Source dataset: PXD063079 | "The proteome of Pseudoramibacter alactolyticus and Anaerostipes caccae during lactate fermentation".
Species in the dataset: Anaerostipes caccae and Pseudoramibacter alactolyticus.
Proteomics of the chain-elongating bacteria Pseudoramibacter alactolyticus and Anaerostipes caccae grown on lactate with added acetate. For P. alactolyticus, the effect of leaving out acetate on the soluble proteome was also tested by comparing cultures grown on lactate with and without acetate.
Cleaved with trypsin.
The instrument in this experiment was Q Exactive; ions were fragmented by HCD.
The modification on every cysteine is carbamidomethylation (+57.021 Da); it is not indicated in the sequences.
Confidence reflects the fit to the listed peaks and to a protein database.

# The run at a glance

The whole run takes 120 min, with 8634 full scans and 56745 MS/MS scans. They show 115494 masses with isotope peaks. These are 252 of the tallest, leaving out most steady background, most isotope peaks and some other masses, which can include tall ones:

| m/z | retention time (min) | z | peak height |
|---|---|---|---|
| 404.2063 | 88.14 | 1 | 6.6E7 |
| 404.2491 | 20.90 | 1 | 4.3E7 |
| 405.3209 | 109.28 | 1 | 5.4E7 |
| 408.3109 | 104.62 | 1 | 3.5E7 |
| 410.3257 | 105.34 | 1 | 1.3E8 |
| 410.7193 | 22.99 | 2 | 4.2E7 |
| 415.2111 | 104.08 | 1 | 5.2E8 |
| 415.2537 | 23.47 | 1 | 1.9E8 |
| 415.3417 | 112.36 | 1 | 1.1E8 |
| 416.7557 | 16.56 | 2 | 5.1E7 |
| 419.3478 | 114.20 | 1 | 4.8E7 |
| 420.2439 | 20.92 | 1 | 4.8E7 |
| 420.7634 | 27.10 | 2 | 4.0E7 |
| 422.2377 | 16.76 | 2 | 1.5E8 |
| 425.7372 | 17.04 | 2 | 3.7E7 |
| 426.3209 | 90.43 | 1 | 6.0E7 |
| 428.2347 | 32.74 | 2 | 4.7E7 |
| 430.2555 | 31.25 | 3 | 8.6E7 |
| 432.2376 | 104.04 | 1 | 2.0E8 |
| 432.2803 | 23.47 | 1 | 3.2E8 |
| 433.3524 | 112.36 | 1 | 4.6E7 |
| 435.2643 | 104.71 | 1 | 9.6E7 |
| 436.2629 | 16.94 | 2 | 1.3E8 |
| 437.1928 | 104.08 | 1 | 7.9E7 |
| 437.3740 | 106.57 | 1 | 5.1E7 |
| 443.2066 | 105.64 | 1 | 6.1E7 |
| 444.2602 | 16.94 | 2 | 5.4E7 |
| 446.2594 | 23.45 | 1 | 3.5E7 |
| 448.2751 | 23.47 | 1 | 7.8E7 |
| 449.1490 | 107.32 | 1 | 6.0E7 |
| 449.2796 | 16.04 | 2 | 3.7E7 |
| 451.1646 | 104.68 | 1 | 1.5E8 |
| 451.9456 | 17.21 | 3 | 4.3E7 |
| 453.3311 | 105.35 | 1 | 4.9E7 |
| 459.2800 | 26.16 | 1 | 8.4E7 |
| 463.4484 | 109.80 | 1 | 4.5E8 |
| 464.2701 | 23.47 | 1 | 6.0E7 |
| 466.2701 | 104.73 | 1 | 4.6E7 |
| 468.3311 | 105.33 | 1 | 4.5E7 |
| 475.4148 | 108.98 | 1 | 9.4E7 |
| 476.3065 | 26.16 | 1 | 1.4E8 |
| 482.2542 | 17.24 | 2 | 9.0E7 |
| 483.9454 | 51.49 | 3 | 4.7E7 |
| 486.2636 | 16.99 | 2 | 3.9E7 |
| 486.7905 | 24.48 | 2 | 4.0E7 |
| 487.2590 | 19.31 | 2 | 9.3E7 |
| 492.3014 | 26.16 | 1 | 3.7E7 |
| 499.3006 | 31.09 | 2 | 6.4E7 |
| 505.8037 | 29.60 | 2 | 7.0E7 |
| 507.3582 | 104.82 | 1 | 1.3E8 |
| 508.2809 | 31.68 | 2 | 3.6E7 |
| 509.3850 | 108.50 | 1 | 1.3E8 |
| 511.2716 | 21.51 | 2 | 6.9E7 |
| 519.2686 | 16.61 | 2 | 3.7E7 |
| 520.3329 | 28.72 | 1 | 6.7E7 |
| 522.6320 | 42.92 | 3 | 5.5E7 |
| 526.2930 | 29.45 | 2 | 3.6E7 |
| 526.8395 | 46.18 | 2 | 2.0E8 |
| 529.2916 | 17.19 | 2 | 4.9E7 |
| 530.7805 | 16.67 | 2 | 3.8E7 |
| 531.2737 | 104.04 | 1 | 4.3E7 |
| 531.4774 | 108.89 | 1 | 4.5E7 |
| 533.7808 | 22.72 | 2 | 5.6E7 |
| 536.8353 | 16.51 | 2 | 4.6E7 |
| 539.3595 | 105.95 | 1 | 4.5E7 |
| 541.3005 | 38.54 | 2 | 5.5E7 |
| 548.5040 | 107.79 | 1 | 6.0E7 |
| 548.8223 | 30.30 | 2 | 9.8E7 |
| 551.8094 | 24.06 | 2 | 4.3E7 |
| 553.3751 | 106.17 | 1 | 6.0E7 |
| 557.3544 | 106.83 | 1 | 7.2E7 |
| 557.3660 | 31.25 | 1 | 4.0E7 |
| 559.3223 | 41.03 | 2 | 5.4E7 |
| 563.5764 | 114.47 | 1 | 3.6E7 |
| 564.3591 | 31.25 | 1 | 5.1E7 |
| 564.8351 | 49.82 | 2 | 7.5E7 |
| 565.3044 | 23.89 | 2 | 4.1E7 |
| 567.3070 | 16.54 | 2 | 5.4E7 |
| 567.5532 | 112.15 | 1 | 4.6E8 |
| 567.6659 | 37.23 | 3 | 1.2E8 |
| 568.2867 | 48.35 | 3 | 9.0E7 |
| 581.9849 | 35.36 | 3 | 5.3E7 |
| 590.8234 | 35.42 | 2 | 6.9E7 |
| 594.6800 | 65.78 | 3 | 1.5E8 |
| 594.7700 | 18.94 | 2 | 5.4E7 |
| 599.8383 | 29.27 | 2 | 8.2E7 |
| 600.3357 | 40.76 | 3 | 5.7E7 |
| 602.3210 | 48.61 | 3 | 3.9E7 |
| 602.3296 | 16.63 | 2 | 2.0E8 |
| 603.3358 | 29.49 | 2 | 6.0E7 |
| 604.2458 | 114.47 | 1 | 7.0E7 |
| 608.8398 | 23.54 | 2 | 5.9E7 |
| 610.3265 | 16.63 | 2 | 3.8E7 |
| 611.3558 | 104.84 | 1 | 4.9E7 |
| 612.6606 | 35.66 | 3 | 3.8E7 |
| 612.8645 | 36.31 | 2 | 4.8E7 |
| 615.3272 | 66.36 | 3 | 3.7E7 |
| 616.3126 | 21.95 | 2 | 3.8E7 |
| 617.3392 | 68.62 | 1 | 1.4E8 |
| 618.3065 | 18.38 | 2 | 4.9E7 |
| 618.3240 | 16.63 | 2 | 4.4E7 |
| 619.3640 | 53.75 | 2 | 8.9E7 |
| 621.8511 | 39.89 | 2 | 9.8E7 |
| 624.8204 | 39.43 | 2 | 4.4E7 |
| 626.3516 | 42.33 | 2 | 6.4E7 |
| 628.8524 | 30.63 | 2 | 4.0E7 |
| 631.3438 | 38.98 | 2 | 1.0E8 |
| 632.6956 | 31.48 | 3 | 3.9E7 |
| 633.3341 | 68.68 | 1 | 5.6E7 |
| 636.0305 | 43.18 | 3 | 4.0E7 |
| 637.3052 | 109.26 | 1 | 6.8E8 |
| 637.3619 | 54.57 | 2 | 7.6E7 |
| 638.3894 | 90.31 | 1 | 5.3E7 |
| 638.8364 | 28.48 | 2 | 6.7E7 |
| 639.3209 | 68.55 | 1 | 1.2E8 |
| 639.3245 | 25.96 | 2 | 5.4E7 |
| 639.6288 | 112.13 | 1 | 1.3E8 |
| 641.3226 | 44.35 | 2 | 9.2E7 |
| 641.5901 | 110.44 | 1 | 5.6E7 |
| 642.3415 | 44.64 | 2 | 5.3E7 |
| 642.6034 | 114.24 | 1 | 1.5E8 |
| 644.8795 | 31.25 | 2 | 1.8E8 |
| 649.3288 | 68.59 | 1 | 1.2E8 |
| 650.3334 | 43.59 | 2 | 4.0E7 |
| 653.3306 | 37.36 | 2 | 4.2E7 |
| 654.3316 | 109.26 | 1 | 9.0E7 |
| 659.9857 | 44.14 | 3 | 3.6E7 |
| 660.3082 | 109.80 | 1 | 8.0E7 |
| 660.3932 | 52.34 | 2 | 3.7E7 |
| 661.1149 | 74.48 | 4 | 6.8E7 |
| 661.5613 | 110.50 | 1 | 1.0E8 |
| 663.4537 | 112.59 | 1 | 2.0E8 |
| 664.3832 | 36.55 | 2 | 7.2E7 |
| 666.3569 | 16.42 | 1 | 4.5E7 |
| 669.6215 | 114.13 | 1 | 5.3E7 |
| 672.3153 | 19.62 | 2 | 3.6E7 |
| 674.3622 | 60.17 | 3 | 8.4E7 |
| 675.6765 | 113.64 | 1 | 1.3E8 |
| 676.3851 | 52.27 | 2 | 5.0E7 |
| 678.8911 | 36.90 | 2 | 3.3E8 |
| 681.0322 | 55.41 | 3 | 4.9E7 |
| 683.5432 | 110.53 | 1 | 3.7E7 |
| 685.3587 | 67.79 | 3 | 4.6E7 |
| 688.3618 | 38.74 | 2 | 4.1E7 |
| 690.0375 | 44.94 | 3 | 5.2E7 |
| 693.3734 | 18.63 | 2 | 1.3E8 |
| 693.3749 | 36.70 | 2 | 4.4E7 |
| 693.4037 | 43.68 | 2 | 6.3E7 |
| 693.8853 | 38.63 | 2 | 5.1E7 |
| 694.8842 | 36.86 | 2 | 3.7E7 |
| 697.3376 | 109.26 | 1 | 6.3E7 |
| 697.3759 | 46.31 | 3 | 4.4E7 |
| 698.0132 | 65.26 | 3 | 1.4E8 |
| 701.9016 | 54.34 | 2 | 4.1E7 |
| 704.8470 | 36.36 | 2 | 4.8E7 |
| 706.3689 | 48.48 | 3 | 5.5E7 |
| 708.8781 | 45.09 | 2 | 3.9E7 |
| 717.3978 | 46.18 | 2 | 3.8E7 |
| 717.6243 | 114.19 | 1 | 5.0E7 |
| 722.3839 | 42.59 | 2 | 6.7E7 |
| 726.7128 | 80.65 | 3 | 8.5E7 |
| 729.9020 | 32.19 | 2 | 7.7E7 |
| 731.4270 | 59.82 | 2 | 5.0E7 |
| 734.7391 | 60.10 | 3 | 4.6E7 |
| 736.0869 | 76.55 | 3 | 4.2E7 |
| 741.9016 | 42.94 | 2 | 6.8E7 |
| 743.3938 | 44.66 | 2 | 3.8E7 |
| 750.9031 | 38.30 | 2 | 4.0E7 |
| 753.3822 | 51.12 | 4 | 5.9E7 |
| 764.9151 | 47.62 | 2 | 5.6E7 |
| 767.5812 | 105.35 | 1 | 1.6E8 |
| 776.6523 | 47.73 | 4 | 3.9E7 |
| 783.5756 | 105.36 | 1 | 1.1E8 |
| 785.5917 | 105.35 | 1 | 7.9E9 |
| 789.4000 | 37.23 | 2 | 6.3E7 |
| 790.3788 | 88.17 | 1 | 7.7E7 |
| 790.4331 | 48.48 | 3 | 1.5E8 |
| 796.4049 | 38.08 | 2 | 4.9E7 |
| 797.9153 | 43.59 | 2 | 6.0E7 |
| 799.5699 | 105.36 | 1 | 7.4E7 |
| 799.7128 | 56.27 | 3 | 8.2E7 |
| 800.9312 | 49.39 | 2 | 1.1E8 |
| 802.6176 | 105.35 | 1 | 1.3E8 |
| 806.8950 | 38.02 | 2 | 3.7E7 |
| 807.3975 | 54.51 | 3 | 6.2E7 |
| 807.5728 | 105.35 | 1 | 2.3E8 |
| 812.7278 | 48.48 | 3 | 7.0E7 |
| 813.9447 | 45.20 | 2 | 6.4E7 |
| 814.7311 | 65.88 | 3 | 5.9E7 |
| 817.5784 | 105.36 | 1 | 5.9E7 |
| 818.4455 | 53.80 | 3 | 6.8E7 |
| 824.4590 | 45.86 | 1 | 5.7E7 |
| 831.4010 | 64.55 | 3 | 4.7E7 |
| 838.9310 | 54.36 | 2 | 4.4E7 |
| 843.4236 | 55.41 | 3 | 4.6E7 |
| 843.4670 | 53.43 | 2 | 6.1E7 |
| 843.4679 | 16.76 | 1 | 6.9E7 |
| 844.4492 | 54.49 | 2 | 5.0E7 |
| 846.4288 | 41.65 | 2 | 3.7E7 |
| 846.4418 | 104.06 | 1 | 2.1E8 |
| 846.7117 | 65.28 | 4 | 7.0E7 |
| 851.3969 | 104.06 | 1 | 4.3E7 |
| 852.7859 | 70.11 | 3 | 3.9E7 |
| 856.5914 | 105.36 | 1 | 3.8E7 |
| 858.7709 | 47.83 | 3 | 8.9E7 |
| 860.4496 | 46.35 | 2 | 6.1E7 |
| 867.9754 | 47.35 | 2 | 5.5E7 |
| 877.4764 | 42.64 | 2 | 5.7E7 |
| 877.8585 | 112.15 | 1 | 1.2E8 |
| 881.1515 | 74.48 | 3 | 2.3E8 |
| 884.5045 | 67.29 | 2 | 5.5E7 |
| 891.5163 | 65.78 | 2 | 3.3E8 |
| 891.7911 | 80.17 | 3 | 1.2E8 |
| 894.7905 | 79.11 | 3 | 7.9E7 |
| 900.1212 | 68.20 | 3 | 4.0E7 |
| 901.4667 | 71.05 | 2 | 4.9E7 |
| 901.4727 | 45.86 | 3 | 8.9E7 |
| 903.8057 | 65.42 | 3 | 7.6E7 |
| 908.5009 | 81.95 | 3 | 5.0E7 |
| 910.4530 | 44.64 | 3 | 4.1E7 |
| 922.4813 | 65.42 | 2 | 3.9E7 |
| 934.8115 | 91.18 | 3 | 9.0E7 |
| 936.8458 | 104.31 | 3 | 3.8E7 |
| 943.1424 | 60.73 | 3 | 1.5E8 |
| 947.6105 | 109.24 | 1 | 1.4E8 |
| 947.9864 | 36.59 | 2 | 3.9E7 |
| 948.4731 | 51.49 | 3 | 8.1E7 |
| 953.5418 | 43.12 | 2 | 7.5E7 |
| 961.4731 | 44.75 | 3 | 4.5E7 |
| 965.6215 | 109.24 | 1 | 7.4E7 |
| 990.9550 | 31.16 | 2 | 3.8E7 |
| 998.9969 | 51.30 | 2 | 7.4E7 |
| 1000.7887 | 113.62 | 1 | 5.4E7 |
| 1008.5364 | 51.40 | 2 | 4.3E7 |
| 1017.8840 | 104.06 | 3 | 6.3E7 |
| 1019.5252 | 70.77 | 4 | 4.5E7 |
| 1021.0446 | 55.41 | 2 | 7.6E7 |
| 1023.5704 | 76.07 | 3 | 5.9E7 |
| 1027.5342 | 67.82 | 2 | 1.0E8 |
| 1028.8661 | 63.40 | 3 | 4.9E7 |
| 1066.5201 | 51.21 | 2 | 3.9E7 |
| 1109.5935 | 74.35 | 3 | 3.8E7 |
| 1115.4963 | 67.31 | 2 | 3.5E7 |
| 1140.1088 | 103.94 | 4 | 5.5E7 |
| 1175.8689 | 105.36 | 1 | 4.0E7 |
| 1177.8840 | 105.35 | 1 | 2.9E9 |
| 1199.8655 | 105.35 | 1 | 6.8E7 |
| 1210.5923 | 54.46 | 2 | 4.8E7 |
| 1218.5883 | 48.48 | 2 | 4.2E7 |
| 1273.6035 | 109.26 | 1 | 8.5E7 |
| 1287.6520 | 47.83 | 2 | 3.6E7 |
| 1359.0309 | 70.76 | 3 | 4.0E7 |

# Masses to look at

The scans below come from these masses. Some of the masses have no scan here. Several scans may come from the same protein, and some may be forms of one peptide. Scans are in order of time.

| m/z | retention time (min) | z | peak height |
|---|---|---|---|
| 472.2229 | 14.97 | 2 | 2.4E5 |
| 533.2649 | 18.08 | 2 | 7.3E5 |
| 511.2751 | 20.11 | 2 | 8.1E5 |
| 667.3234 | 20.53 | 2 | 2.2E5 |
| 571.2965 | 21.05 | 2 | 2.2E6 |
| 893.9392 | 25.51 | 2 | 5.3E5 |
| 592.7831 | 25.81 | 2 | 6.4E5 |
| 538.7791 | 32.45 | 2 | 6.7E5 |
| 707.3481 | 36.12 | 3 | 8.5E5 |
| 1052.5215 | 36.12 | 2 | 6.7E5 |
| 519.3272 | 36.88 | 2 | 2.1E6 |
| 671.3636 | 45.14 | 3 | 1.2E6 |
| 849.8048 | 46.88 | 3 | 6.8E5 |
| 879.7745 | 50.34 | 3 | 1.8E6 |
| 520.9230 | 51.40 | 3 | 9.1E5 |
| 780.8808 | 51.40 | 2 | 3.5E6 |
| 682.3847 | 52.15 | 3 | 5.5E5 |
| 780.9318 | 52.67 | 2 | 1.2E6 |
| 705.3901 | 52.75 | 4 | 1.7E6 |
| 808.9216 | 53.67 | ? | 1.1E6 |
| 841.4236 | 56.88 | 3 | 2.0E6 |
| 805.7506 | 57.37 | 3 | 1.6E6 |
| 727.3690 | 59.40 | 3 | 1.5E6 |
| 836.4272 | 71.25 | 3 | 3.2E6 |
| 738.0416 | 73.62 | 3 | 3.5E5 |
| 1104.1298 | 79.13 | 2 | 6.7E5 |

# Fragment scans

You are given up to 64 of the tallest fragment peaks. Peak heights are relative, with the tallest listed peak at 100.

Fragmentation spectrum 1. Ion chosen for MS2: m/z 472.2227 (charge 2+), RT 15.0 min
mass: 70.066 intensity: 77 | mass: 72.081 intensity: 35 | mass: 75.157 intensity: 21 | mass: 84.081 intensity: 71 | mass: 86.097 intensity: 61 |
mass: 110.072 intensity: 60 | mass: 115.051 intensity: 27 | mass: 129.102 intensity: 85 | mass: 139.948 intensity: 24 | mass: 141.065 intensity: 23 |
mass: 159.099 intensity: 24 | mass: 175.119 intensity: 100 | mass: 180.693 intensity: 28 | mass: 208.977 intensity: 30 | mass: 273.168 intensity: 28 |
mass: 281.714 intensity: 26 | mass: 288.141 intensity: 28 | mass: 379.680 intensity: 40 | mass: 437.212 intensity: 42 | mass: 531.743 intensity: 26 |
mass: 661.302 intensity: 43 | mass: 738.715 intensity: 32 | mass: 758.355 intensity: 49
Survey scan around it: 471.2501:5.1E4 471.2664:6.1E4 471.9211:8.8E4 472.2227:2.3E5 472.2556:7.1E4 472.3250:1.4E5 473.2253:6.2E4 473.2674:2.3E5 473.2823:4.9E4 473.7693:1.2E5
Rank 1: GGAPSHFDR (0.90)
Peak assignments: y1 175.12, y3 437.21, y5 661.30, y6 758.36, y6²⁺ 379.68, b2 115.05, immonium P 70.07, immonium H 110.07

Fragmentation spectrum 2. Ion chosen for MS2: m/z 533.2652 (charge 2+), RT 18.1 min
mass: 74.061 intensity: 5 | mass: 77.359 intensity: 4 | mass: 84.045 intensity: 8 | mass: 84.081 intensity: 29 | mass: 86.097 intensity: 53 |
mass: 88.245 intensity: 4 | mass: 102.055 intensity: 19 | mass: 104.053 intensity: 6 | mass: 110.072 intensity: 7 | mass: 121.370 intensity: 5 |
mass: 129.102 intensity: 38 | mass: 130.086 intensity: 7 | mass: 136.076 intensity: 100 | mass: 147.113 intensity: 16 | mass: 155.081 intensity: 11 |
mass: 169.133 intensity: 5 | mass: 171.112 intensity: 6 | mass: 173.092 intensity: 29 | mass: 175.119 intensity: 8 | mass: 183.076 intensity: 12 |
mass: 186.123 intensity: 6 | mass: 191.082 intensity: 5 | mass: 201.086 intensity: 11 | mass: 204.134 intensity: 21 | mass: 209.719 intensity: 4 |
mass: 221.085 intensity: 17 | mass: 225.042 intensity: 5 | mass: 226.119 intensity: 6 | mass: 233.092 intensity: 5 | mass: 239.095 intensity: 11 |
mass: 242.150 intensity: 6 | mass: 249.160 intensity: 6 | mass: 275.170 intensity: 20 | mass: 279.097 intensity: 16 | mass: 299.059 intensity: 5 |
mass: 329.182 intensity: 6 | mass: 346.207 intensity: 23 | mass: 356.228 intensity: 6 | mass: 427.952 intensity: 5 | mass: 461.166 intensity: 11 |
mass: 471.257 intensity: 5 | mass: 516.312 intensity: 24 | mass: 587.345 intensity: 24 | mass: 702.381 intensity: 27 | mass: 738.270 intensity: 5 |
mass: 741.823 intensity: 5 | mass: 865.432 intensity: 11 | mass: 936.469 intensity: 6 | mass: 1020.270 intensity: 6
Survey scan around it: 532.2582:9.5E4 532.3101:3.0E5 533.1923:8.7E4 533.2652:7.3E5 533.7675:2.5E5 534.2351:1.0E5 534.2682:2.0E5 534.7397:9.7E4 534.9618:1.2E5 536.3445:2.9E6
Rank 1: EAYDAGIAAGK (0.99)
Peak assignments: y1 147.11, y2 204.13, y3 275.17, y4 346.21, y6 516.31, y7 587.35, y8 702.38, y9 865.43, y10 936.47, b2 201.09, y1-H2O 129.10, y1-NH3 130.09, y2-H2O 186.12, y4-NH3 329.18, b2-H2O 183.08, b4-H2O 461.17, a1 102.06, a2 173.09, GI internal 171.11, AGI internal 242.15, YD internal 279.10, immonium E-H2O 84.05, immonium K-NH3 84.08, immonium L/I 86.10, immonium Y 136.08

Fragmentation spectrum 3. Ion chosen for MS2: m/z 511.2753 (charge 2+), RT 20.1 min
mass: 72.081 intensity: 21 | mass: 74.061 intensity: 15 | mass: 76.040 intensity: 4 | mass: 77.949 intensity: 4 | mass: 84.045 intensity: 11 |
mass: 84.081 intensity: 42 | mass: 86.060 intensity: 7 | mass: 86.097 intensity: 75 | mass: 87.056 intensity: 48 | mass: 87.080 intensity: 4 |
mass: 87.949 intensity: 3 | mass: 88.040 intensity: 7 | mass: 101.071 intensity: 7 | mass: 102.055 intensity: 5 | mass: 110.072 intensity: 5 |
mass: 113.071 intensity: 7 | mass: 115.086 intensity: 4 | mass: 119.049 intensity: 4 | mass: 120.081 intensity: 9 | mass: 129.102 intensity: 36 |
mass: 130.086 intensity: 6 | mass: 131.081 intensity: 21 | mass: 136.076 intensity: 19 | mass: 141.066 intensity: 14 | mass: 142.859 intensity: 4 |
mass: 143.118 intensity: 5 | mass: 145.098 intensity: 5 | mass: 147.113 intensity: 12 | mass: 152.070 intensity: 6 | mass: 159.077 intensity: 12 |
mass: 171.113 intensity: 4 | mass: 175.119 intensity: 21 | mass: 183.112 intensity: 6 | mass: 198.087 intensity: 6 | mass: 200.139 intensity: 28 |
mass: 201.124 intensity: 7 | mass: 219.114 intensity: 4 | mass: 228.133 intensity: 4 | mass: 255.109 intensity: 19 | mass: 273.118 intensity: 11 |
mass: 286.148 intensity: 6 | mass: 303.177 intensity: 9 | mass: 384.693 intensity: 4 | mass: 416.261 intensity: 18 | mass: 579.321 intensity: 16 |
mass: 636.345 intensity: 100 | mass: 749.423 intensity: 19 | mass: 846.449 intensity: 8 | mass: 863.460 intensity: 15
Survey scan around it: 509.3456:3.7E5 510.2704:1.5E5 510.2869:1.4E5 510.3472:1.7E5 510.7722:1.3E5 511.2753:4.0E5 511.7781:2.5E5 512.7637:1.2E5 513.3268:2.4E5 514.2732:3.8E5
Rank 1: GTNLGYIQR (0.99)
Peak assignments: y1 175.12, y2 303.18, y3 416.26, y4 579.32, y5 636.35, y6 749.42, y7 863.46, b2 159.08, b3 273.12, y2-NH3 286.15, y7-NH3 846.45, b2-H2O 141.07, b3-H2O 255.11, a2 131.08, LG-CO internal 143.12, LG internal 171.11, NL-CO internal 200.14, NL internal 228.13, immonium T 74.06, immonium Q-NH3 84.05, immonium L/I 86.10, immonium N 87.06, immonium Q 101.07, immonium Y 136.08

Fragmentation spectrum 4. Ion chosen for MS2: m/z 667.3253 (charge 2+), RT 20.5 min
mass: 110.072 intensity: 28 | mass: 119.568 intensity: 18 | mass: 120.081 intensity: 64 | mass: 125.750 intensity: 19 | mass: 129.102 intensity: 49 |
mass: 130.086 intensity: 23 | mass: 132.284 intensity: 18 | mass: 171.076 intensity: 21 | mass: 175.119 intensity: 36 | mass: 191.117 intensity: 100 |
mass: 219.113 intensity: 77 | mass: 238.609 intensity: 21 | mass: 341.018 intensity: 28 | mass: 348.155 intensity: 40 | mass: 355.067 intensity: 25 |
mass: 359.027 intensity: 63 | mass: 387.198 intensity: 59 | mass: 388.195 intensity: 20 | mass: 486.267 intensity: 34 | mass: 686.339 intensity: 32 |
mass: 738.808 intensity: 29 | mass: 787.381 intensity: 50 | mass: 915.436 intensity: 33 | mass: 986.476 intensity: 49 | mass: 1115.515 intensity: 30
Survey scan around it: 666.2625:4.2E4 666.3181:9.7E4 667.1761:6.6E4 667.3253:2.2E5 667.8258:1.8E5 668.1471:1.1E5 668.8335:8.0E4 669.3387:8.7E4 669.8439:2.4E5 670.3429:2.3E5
Rank 1: AFEAQTAEVPDR (0.99)
Peak assignments: y1 175.12, y3 387.20, y4 486.27, y6 686.34, y7 787.38, y8 915.44, y9 986.48, y10 1115.52, b2 219.11, b3 348.16, a2 191.12, immonium F 120.08

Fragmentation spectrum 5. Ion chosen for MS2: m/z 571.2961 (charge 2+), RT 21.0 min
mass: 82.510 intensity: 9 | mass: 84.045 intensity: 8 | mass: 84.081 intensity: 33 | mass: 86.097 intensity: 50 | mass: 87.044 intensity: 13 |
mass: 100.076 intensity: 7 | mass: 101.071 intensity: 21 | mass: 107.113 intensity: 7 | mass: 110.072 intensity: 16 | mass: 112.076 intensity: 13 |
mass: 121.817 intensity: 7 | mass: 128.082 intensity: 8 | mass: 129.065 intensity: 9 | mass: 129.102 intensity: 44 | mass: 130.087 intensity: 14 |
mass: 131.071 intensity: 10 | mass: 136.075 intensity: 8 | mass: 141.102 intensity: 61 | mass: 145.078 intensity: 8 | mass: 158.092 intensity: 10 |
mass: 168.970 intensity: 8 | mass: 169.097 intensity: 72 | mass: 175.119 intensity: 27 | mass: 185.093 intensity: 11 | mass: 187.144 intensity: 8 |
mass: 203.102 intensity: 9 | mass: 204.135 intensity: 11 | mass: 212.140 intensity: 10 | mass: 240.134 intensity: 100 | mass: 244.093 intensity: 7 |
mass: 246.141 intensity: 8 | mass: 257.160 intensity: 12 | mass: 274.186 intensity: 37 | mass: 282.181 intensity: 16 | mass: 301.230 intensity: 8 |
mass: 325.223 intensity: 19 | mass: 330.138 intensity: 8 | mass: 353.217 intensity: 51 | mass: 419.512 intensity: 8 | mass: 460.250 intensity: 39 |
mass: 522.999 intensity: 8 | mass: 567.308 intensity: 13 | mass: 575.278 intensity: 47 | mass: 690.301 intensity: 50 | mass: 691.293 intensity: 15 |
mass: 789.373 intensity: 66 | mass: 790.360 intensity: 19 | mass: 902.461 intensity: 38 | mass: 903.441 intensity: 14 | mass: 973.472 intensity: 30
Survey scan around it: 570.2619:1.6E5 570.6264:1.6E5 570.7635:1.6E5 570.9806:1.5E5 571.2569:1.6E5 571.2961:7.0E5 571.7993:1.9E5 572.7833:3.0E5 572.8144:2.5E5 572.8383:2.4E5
Rank 1: none found

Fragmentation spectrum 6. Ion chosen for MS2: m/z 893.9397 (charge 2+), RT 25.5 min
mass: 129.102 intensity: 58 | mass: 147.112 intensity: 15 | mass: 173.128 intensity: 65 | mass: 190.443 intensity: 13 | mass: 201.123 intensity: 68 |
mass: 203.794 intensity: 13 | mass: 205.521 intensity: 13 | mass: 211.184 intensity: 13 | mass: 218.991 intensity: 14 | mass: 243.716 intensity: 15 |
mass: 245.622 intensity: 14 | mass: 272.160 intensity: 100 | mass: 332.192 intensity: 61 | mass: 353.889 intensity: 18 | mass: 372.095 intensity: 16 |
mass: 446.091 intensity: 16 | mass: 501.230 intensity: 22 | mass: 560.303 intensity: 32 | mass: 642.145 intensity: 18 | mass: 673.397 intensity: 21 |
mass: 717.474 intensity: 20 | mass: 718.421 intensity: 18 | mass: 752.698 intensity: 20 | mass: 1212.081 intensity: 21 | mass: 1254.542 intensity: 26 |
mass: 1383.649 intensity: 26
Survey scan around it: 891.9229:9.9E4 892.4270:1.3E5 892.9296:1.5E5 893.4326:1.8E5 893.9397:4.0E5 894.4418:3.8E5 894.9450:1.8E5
Rank 1: unidentified

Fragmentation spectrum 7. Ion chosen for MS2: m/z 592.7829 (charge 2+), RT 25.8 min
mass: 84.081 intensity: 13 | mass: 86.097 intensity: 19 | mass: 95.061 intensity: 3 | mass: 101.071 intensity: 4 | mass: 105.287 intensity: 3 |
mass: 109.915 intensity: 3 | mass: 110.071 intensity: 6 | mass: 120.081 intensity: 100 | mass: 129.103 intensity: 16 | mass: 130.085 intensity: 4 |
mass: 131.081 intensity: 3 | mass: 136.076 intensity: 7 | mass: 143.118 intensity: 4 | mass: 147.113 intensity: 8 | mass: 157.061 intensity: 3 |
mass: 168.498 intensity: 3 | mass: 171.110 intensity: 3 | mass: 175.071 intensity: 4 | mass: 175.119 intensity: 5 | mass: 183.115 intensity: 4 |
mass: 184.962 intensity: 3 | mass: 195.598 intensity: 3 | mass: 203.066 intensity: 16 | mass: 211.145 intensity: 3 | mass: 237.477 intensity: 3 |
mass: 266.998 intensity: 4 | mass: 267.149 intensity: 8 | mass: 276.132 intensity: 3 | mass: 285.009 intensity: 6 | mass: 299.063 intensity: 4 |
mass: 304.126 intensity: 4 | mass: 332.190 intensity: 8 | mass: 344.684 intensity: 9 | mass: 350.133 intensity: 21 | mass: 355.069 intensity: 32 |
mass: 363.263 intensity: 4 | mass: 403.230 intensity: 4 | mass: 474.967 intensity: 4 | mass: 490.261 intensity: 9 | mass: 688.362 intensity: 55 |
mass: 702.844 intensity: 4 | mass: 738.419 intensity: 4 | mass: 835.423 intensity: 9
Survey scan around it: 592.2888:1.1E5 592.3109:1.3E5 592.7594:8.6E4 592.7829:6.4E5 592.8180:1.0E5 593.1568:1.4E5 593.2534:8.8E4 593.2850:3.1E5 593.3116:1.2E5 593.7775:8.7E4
Rank 1: SDFFPTSAGQK (0.99)
Peak assignments: y1 147.11, y3 332.19, y4 403.23, y5 490.26, y7 688.36, y7²⁺ 344.68, y8 835.42, b2 203.07, b3 350.13, y1-H2O 129.10, y1-NH3 130.09, a2 175.07, immonium K-NH3 84.08, immonium Q 101.07, immonium F 120.08

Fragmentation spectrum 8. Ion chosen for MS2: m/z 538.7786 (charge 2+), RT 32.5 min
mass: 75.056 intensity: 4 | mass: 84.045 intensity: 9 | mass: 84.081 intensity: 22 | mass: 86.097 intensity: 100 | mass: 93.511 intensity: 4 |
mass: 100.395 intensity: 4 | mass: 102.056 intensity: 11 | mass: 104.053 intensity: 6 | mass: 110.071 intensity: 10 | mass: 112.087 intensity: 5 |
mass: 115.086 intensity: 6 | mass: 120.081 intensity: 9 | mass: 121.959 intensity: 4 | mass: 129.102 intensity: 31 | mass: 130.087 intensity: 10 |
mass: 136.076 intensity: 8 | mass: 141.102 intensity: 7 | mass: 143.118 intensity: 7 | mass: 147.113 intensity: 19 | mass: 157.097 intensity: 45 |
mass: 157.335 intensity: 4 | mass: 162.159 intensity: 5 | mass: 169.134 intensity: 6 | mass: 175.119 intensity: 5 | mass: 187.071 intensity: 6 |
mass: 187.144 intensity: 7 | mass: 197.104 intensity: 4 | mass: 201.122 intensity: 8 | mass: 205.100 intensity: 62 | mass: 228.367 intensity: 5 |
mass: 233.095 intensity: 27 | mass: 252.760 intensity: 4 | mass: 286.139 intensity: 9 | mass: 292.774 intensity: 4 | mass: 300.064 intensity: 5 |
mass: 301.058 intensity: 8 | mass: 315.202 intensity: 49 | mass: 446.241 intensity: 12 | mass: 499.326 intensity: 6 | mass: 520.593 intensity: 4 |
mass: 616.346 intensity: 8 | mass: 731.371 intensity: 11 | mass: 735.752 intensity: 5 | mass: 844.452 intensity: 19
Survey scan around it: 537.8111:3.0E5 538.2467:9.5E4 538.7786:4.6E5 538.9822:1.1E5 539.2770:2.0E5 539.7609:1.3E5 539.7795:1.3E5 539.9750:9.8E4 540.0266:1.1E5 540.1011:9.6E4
Rank 1: TMLDAVMPAK (0.99)
Peak assignments: y1 147.11, y3 315.20, y4 446.24, y6 616.35, y7 731.37, y8 844.45, b2 233.10, y1-H2O 129.10, y1-NH3 130.09, y2-NH3 201.12, a2 205.10, DA internal 187.07, DAV internal 286.14, immonium K-NH3 84.08, immonium L/I 86.10, immonium M 104.05

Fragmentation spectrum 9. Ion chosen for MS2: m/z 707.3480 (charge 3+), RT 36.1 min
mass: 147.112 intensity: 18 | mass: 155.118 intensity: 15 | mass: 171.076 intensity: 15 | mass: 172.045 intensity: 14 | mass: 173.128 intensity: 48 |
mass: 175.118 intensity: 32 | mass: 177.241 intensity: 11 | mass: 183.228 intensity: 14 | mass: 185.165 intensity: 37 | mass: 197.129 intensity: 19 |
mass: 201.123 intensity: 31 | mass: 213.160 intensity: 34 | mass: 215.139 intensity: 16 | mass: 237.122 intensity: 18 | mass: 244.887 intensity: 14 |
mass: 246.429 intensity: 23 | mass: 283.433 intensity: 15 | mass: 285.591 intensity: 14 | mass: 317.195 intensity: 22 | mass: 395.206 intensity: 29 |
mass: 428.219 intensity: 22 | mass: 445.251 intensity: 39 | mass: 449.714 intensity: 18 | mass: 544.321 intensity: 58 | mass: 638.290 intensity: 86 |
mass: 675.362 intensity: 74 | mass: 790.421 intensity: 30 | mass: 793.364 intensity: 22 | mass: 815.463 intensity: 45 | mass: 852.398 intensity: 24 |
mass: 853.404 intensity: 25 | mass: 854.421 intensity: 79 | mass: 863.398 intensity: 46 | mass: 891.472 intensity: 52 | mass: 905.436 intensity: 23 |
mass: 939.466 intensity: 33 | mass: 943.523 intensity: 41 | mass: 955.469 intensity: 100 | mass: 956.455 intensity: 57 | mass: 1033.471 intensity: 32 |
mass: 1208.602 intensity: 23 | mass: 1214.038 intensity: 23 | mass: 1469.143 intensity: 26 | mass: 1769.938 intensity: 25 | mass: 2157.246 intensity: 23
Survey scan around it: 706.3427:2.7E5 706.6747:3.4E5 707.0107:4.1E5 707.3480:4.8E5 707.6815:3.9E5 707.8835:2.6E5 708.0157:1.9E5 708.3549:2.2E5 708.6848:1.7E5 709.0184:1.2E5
Rank 1: SIGHQDPGATSITYM(ox)VQAAR selected as M+1 (0.99)
Peak assignments: y1 175.12, y3 317.20, y4 445.25, y5 544.32, y7 854.42, y8 955.47, b2 201.12, b4 395.21, b6 638.29, b9 863.40, y4-NH3 428.22, y7-CH4SO 790.42, y8-CH4SO 891.47, b11-H2O 1033.47, a2 173.13, IT-H2O internal 197.13, IT internal 215.14

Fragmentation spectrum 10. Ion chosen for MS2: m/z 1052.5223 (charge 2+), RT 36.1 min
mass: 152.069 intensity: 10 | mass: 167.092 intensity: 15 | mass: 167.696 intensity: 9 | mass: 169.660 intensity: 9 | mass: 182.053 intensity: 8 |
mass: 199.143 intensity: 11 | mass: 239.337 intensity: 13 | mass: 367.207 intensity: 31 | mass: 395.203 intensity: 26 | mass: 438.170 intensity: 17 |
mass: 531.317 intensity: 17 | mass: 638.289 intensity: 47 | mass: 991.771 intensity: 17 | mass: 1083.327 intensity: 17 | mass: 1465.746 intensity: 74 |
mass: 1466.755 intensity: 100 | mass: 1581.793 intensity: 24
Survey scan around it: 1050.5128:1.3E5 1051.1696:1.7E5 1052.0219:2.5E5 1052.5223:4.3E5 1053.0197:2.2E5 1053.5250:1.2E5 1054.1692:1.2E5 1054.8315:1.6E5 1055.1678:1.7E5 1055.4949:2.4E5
Rank 1: SIGHQDPGATSITYMVQAAR selected as M+1 (0.60); or something unlisted (0.40)
Peak assignments: y14 1465.75, b4 395.20, b6 638.29, a4 367.21, GHQD internal 438.17, y14+i 1466.76

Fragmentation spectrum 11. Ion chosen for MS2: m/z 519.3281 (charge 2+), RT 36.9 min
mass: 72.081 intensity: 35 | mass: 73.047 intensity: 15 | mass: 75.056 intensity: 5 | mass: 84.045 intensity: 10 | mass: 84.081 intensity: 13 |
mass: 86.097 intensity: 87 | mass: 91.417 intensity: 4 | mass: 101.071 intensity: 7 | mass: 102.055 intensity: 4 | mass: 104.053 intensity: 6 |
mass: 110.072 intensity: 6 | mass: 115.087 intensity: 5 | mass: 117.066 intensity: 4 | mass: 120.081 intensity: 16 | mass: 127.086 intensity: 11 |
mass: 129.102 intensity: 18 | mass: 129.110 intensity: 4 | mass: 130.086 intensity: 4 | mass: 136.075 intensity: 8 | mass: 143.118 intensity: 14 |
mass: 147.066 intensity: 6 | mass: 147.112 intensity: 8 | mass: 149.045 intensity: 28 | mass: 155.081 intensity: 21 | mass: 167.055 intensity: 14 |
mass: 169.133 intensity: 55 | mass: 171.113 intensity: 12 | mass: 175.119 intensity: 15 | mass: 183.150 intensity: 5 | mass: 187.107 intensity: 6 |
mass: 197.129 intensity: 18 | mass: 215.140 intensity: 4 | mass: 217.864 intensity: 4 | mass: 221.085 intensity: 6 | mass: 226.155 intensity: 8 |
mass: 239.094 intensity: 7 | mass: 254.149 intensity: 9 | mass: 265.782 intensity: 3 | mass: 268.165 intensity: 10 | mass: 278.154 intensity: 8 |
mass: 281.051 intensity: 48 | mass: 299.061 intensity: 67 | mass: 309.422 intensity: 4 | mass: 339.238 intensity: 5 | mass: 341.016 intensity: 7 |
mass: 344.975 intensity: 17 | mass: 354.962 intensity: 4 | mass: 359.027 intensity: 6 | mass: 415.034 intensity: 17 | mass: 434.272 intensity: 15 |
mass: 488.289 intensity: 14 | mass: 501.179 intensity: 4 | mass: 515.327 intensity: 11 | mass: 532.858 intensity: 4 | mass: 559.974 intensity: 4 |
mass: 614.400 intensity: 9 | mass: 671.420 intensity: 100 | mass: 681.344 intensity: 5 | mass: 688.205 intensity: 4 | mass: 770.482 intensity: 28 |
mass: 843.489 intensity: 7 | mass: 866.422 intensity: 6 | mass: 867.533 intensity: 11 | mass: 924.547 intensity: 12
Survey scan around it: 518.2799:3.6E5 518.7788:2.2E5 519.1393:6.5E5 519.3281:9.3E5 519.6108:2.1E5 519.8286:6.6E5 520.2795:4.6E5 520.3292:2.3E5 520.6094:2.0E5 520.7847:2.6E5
Rank 1: LGPVGVNLIR (0.99)
Peak assignments: y1 175.12, y4 515.33, y5 614.40, y6 671.42, y7 770.48, y8 867.53, y8²⁺ 434.27, y9 924.55, b2 171.11, b3 268.17, a2 143.12, GPV internal 254.15, immonium V 72.08, immonium L/I 86.10

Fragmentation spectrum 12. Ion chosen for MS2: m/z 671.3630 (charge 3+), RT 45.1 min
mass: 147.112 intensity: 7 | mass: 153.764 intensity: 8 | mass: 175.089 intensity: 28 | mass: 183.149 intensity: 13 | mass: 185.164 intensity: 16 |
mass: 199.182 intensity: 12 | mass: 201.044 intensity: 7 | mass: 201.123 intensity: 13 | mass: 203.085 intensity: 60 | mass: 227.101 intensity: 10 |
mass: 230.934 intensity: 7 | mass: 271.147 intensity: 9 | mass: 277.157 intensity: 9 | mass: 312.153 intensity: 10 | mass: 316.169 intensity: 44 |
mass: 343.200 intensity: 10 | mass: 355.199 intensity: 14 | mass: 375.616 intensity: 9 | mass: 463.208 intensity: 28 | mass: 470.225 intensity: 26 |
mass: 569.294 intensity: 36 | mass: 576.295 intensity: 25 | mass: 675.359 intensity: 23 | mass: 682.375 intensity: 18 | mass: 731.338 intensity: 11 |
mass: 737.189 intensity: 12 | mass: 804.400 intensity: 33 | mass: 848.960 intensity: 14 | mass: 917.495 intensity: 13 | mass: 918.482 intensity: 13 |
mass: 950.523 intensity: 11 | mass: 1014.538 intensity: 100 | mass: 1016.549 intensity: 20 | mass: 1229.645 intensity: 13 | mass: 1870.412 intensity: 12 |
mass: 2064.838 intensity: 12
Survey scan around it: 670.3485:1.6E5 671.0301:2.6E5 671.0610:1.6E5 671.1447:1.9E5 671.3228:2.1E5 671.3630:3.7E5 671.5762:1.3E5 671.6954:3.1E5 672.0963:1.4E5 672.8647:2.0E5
Rank 1: AMIIPEKDVPLEVICQR selected as M+1 (0.99)
Peak assignments: y3 463.21, y4 576.30, y5 675.36, y6 804.40, y7 917.50, y8 1014.54, b2 203.09, b3 316.17, a2 175.09, PE internal 227.10, DVP internal 312.15, KDV internal 343.20, PEK internal 355.20, PEKD internal 470.23, PEKDV internal 569.29

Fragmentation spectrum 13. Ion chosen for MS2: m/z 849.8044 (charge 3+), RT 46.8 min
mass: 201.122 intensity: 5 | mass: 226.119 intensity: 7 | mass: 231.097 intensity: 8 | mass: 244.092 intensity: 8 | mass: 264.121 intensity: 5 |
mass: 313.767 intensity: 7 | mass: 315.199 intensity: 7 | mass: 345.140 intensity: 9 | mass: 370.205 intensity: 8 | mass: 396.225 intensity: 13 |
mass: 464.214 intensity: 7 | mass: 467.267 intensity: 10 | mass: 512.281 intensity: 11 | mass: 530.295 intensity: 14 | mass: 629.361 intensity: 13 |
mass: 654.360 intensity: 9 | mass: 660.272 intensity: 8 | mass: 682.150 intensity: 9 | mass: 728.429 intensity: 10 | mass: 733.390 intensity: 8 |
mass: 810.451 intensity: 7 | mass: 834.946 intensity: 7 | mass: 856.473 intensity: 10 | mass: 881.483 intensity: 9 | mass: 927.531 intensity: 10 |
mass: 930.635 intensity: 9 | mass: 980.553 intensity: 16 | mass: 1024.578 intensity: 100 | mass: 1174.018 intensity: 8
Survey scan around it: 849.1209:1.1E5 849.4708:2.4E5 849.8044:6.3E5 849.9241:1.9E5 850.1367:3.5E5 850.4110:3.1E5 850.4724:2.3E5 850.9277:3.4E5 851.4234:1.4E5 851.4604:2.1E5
Rank 1: VGANAVVAAGAVVTENVPAGAVVAGSPAK selected as M+1 (0.90)
Peak assignments: y3 315.20, y6 530.30, y7 629.36, y8 728.43, y10 856.47, y11 927.53, y12 1024.58, b6 512.28, b10 810.45, b11 881.48, b12 980.55, y2-NH3 201.12, PAG internal 226.12, TE internal 231.10, EN internal 244.09, TEN internal 345.14, PAGAV internal 396.23

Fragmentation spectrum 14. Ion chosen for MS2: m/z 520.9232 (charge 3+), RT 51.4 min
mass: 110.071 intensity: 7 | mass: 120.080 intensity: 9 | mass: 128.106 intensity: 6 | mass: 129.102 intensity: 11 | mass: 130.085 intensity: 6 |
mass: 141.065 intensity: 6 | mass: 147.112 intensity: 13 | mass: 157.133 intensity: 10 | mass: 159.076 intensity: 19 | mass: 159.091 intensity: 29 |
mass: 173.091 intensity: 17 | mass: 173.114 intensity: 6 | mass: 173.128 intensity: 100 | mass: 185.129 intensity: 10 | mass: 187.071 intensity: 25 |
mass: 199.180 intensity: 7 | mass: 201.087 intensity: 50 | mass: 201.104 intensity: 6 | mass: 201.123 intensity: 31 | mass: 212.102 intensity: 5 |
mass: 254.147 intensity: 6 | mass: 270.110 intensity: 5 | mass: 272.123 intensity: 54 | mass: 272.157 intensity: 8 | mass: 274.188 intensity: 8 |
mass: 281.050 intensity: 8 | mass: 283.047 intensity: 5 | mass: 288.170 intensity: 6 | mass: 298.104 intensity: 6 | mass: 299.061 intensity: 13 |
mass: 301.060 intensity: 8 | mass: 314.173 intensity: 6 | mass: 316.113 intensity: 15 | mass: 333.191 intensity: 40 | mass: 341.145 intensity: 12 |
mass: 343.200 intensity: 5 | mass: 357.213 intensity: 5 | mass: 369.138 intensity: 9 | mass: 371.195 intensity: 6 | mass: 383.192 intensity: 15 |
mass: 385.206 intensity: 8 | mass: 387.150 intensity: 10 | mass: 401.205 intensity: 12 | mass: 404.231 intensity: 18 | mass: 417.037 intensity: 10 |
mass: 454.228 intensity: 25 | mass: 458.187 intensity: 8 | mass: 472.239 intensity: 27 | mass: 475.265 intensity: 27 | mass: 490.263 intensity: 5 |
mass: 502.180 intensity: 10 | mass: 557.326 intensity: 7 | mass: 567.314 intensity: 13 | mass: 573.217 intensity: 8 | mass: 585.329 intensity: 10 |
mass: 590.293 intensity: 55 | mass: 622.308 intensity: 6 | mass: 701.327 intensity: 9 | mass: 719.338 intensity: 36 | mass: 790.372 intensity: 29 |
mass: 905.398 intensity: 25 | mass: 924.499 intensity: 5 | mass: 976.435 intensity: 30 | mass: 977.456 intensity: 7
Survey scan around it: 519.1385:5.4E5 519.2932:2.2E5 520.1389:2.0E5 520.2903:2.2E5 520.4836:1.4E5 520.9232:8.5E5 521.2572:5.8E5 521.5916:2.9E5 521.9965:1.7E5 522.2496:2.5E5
Rank 1: SIAEALADAEDAAWK (0.99)
Peak assignments: y1 147.11, y2 333.19, y3 404.23, y4 475.27, y5 590.29, y6 719.34, y7 790.37, y8 905.40, y9 976.44, b2 201.12, b3 272.16, b4 401.21, b5 472.24, b6 585.33, y1-H2O 129.10, y1-NH3 130.09, y6-H2O 701.33, b3-H2O 254.15, b4-H2O 383.19, b5-H2O 454.23, b6-H2O 567.31, a2 173.13, a6 557.33, IA-CO internal 157.13, AD-CO internal 159.08, AE-CO internal 173.09, IA internal 185.13, AD internal 187.07, AE internal 201.09, AEA internal 272.12, DAE-H2O internal 298.10, IAE internal 314.17, DAE internal 316.11, ALAD internal 371.20, IAEA internal 385.21, ADAE internal 387.15, immonium W 159.09

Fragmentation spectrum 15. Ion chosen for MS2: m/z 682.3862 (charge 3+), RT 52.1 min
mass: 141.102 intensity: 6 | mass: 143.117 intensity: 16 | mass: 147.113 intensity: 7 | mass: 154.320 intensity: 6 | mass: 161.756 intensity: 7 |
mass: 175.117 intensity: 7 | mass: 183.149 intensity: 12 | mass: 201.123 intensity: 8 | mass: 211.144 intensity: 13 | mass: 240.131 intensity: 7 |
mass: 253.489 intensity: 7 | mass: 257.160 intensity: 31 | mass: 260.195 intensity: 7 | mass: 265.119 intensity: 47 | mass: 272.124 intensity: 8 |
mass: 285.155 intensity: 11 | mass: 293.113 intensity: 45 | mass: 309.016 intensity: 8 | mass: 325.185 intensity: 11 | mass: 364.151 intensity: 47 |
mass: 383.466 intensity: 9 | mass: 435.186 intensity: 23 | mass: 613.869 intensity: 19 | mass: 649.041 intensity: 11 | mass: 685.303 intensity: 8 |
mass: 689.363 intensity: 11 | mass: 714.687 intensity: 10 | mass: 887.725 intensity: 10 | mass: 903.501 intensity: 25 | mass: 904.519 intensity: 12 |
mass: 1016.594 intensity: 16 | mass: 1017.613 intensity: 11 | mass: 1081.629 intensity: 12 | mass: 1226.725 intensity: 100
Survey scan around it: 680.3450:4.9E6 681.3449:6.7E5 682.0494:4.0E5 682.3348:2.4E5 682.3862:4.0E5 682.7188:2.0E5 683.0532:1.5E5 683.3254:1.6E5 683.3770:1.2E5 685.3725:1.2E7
Rank 1: YEAAVGGGIPIIGSLKEELK selected as M+1 (0.90)
Peak assignments: y1 147.11, y2 260.20, y8 903.50, y9 1016.59, y11 1226.73, y11²⁺ 613.87, b2 293.11, b3 364.15, b4 435.19, a2 265.12, IP-CO internal 183.15, SL internal 201.12, IP internal 211.14, EAA internal 272.12, AVGG internal 285.16, GGIP internal 325.19

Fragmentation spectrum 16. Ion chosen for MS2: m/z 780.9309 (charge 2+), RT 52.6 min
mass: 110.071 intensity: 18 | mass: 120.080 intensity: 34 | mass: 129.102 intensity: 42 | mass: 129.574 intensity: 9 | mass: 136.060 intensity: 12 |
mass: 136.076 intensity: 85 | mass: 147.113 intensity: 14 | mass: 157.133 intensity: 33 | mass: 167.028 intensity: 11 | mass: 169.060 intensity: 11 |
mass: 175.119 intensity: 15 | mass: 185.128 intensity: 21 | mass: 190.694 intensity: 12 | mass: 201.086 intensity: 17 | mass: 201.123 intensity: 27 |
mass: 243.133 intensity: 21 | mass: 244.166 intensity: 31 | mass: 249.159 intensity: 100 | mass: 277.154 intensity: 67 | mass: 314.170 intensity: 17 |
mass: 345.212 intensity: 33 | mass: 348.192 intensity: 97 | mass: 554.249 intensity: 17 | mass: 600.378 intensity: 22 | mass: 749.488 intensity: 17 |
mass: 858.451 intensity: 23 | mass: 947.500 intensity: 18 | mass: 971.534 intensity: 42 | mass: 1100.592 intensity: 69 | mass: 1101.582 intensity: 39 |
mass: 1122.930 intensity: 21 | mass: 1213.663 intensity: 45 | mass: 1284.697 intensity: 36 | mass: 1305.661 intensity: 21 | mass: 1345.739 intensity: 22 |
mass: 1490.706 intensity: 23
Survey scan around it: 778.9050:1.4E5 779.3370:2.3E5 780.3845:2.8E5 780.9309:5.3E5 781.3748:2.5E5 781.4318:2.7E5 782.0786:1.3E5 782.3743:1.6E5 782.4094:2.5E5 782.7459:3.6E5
Rank 1: YLAIELEEALATPK (0.99)
Peak assignments: y1 147.11, y2 244.17, y3 345.21, y6 600.38, y8 858.45, y9 971.53, y10 1100.59, y11 1213.66, y12 1284.70, b2 277.15, b3 348.19, y1-H2O 129.10, a2 249.16, LA-CO internal 157.13, LA internal 185.13, EA internal 201.09, IE internal 243.13, AIE internal 314.17, immonium Y 136.08

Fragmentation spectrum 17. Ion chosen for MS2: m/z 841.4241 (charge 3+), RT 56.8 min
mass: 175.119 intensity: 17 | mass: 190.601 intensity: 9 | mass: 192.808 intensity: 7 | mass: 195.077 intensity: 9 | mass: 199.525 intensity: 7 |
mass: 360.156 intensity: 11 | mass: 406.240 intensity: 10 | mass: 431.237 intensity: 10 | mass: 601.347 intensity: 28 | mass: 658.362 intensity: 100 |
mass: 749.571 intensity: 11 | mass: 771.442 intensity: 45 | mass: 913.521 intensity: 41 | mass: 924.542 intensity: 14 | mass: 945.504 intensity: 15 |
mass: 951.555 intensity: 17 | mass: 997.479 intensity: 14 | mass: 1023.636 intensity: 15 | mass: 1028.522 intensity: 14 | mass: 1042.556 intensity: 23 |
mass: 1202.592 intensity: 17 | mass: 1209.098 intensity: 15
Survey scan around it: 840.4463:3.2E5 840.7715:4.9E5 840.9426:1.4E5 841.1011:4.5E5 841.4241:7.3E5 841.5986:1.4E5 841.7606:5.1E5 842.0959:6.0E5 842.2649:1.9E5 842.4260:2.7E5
Rank 1: GKETLAAEDISAM(ox)FEAAIGGIQQR (0.90)
Peak assignments: y1 175.12, y3 431.24, y5 601.35, y6 658.36, y7 771.44, y9 913.52, y10 1042.56, y19²⁺ 997.48, b10 1028.52

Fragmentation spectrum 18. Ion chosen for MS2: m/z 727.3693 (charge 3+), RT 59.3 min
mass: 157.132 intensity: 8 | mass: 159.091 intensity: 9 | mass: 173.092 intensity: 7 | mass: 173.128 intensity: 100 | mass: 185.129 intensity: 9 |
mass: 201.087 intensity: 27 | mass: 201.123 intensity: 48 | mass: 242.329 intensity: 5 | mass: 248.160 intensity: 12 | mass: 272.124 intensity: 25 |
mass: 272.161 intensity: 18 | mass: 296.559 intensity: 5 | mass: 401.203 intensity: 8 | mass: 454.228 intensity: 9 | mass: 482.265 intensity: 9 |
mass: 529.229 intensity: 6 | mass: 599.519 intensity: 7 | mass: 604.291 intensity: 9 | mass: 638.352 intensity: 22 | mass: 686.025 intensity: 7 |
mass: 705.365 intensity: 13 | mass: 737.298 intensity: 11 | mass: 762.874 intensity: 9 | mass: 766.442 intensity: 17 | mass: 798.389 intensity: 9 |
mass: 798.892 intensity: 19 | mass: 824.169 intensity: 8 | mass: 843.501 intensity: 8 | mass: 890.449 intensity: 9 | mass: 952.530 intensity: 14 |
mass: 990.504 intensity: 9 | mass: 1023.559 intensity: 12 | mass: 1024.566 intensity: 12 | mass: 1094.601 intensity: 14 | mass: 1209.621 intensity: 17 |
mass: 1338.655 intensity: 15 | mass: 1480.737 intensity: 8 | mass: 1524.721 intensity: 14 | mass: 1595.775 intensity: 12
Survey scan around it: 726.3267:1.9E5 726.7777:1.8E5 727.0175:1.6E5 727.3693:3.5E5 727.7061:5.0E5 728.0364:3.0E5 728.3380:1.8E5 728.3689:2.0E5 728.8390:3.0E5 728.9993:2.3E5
Compared with scan 14, this peptide measures about 619.34 Da heavier. The peaks in common include scan 14's b2, b3 and b4. Moved by the same mass: scan 14's y1 to 766.44 (y7 here), y2 to 952.53 (y8 here), y3 to 1023.56 (y9 here), y4 to 1094.60 (y10 here), y5 to 1209.62 (y11 here).
Rank 1: SIAEALADAEDAAWKGVAYTK (0.99)
Peak assignments: y2 248.16, y4 482.27, y6 638.35, y7 766.44, y8 952.53, y9 1023.56, y10 1094.60, y11 1209.62, y12 1338.66, y13²⁺ 705.37, y14 1524.72, y14²⁺ 762.87, y15 1595.78, y15²⁺ 798.39, y17²⁺ 890.45, y19²⁺ 990.50, b2 201.12, b3 272.16, b4 401.20, b5-H2O 454.23, a2 173.13, IA-CO internal 157.13, AE-CO internal 173.09, IA internal 185.13, AE internal 201.09, AEA internal 272.12, immonium W 159.09, y9+i 1024.57

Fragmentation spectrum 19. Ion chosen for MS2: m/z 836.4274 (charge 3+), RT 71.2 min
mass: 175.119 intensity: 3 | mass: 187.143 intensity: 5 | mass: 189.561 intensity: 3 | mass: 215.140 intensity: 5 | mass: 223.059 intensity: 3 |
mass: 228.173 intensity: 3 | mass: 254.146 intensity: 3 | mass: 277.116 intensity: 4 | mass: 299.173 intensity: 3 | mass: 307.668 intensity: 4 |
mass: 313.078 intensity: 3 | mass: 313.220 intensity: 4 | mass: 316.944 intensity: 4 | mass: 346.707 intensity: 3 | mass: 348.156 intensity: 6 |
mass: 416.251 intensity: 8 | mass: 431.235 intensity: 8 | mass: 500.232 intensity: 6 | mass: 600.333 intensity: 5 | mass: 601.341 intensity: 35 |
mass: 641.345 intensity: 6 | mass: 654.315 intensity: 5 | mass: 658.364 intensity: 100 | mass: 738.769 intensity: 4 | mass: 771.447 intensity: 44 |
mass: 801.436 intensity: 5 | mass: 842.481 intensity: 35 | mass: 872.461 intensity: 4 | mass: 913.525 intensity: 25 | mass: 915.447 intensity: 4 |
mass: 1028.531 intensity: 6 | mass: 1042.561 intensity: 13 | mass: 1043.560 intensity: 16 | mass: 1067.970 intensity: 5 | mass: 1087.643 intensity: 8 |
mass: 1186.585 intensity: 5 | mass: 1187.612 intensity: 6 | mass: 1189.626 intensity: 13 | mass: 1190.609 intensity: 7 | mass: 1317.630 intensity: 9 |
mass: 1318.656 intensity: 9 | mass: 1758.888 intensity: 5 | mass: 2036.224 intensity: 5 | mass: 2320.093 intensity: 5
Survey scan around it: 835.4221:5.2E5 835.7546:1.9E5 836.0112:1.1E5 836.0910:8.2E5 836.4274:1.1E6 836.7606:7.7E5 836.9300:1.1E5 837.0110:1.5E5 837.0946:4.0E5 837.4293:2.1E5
Rank 1: GKETLAAEDISAMFEAAIGGIQQR selected as M+1 (0.99)
Peak assignments: y1 175.12, y3 431.24, y5 601.34, y6 658.36, y7 771.45, y8 842.48, y9 913.53, y10 1042.56, y11 1189.63, b6 600.33, b9 915.45, b10 1028.53, b12 1186.59, b13 1317.63, y6-NH3 641.35, TL-CO internal 187.14, TL internal 215.14, FE internal 277.12, GIQ internal 299.17, FEA internal 348.16, y10+i 1043.56

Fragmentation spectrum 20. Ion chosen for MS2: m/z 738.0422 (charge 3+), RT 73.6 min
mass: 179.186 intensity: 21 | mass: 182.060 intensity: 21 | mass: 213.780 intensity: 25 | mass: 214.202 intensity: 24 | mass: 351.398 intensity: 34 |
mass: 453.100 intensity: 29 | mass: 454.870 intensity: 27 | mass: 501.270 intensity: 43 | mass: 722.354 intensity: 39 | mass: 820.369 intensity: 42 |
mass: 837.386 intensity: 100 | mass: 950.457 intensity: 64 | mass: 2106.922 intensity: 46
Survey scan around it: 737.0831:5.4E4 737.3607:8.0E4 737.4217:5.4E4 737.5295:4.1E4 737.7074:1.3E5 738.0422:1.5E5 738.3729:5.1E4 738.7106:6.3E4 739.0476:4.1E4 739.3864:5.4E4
Rank 1: SGANLISGITAEFIDNATFGGR selected as M+1 (0.60); or something unlisted (0.40)
Peak assignments: y7 722.35, y8 837.39, y9 950.46, y8-NH3 820.37

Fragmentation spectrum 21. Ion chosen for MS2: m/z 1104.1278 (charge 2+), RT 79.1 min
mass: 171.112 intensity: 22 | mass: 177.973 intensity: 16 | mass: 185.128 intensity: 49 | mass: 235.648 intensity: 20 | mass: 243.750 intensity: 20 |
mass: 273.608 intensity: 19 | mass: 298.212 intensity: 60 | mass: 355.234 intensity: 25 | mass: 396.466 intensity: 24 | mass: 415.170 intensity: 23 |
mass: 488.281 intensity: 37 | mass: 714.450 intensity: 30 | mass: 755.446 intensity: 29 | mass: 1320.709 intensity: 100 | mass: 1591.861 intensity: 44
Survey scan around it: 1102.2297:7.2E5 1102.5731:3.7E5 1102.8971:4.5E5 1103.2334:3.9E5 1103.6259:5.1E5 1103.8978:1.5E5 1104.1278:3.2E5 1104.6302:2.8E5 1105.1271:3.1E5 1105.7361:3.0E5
Rank 1: IALLGFGTIGTGVYELINLNK selected as M+1 (0.90)
Peak assignments: y4 488.28, y6 714.45, y12 1320.71, y15 1591.86, b2 185.13, b3 298.21, b8-H2O 755.45, LG internal 171.11, ALLG internal 355.23

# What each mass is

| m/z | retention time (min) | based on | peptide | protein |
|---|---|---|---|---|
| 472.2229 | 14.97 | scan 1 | GGAPSHFDR | pfkA |
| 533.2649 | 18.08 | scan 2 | EAYDAGIAAGK | dhaL |
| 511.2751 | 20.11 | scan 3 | GTNLGYIQR | pfkA |
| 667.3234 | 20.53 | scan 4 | AFEAQTAEVPDR | Hemerythrin HHE cation binding domain protein (E6MDN3) |
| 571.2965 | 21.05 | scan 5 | unlabelled | - |
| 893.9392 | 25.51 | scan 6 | unlabelled | - |
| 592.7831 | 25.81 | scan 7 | SDFFPTSAGQK | pfkA |
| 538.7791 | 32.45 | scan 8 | TMLDAVMPAK | dhaL |
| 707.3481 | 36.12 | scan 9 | SIGHQDPGATSITYM(ox)VQAAR selected as M+1 | dhaL |
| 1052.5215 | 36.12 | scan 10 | SIGHQDPGATSITYMVQAAR selected as M+1 (uncertain) | dhaL, if the peptide is right |
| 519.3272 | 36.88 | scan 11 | LGPVGVNLIR | Hemerythrin HHE cation binding domain protein (E6MDN3) |
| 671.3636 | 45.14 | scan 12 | AMIIPEKDVPLEVICQR selected as M+1 | pfkA |
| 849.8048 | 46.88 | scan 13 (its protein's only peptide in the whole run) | VGANAVVAAGAVVTENVPAGAVVAGSPAK selected as M+1 | dapD (rests on one peptide) |
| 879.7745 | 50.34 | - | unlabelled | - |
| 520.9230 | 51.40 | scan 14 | SIAEALADAEDAAWK | dhaL |
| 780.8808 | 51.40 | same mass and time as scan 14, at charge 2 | SIAEALADAEDAAWK | dhaL |
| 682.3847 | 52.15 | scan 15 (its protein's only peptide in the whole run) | YEAAVGGGIPIIGSLKEELK selected as M+1 | Homoserine dehydrogenase (E6MEF0) (rests on one peptide) |
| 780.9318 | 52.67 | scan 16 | YLAIELEEALATPK | pfkA |
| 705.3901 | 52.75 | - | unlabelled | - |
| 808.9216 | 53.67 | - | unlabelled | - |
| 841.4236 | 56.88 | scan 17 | GKETLAAEDISAM(ox)FEAAIGGIQQR | dhaL |
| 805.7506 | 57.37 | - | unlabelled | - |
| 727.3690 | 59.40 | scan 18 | SIAEALADAEDAAWKGVAYTK | dhaL |
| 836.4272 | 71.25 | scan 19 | GKETLAAEDISAMFEAAIGGIQQR selected as M+1 | dhaL |
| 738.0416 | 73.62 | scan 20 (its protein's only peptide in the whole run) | SGANLISGITAEFIDNATFGGR selected as M+1 (uncertain) | murT, if the peptide is right (rests on one peptide) |
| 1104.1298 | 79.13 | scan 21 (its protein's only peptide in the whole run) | IALLGFGTIGTGVYELINLNK selected as M+1 | Homoserine dehydrogenase (E6MEF0) (rests on one peptide) |

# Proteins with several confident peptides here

- Scans 1, 3, 7, 12 and 16: 5 peptides of ATP-dependent 6-phosphofructokinase (pfkA, E6MFV4). These scans cover residues 73-83, 188-204, 244-261 and 291-304 of its 319 residues.
- Scans 2, 8, 9, 14, 17, 18 and 19: 6 peptides of phosphoenolpyruvate--glycerone phosphotransferase (dhaL, E6MJW9). These scans cover residues 108-131, 140-181 and 197-216 of its 222 residues. Scan 10 may belong here too.
- Scans 4 and 11: 2 peptides of Hemerythrin HHE cation binding domain protein (HMP0721_0115, E6MDN3). These scans cover residues 70-79 and 159-170 of its 204 residues.
- Scans 15 and 21: 2 peptides of Homoserine dehydrogenase (HMP0721_0383, E6MEF0). These scans cover residues 3-23 and 125-144 of its 414 residues.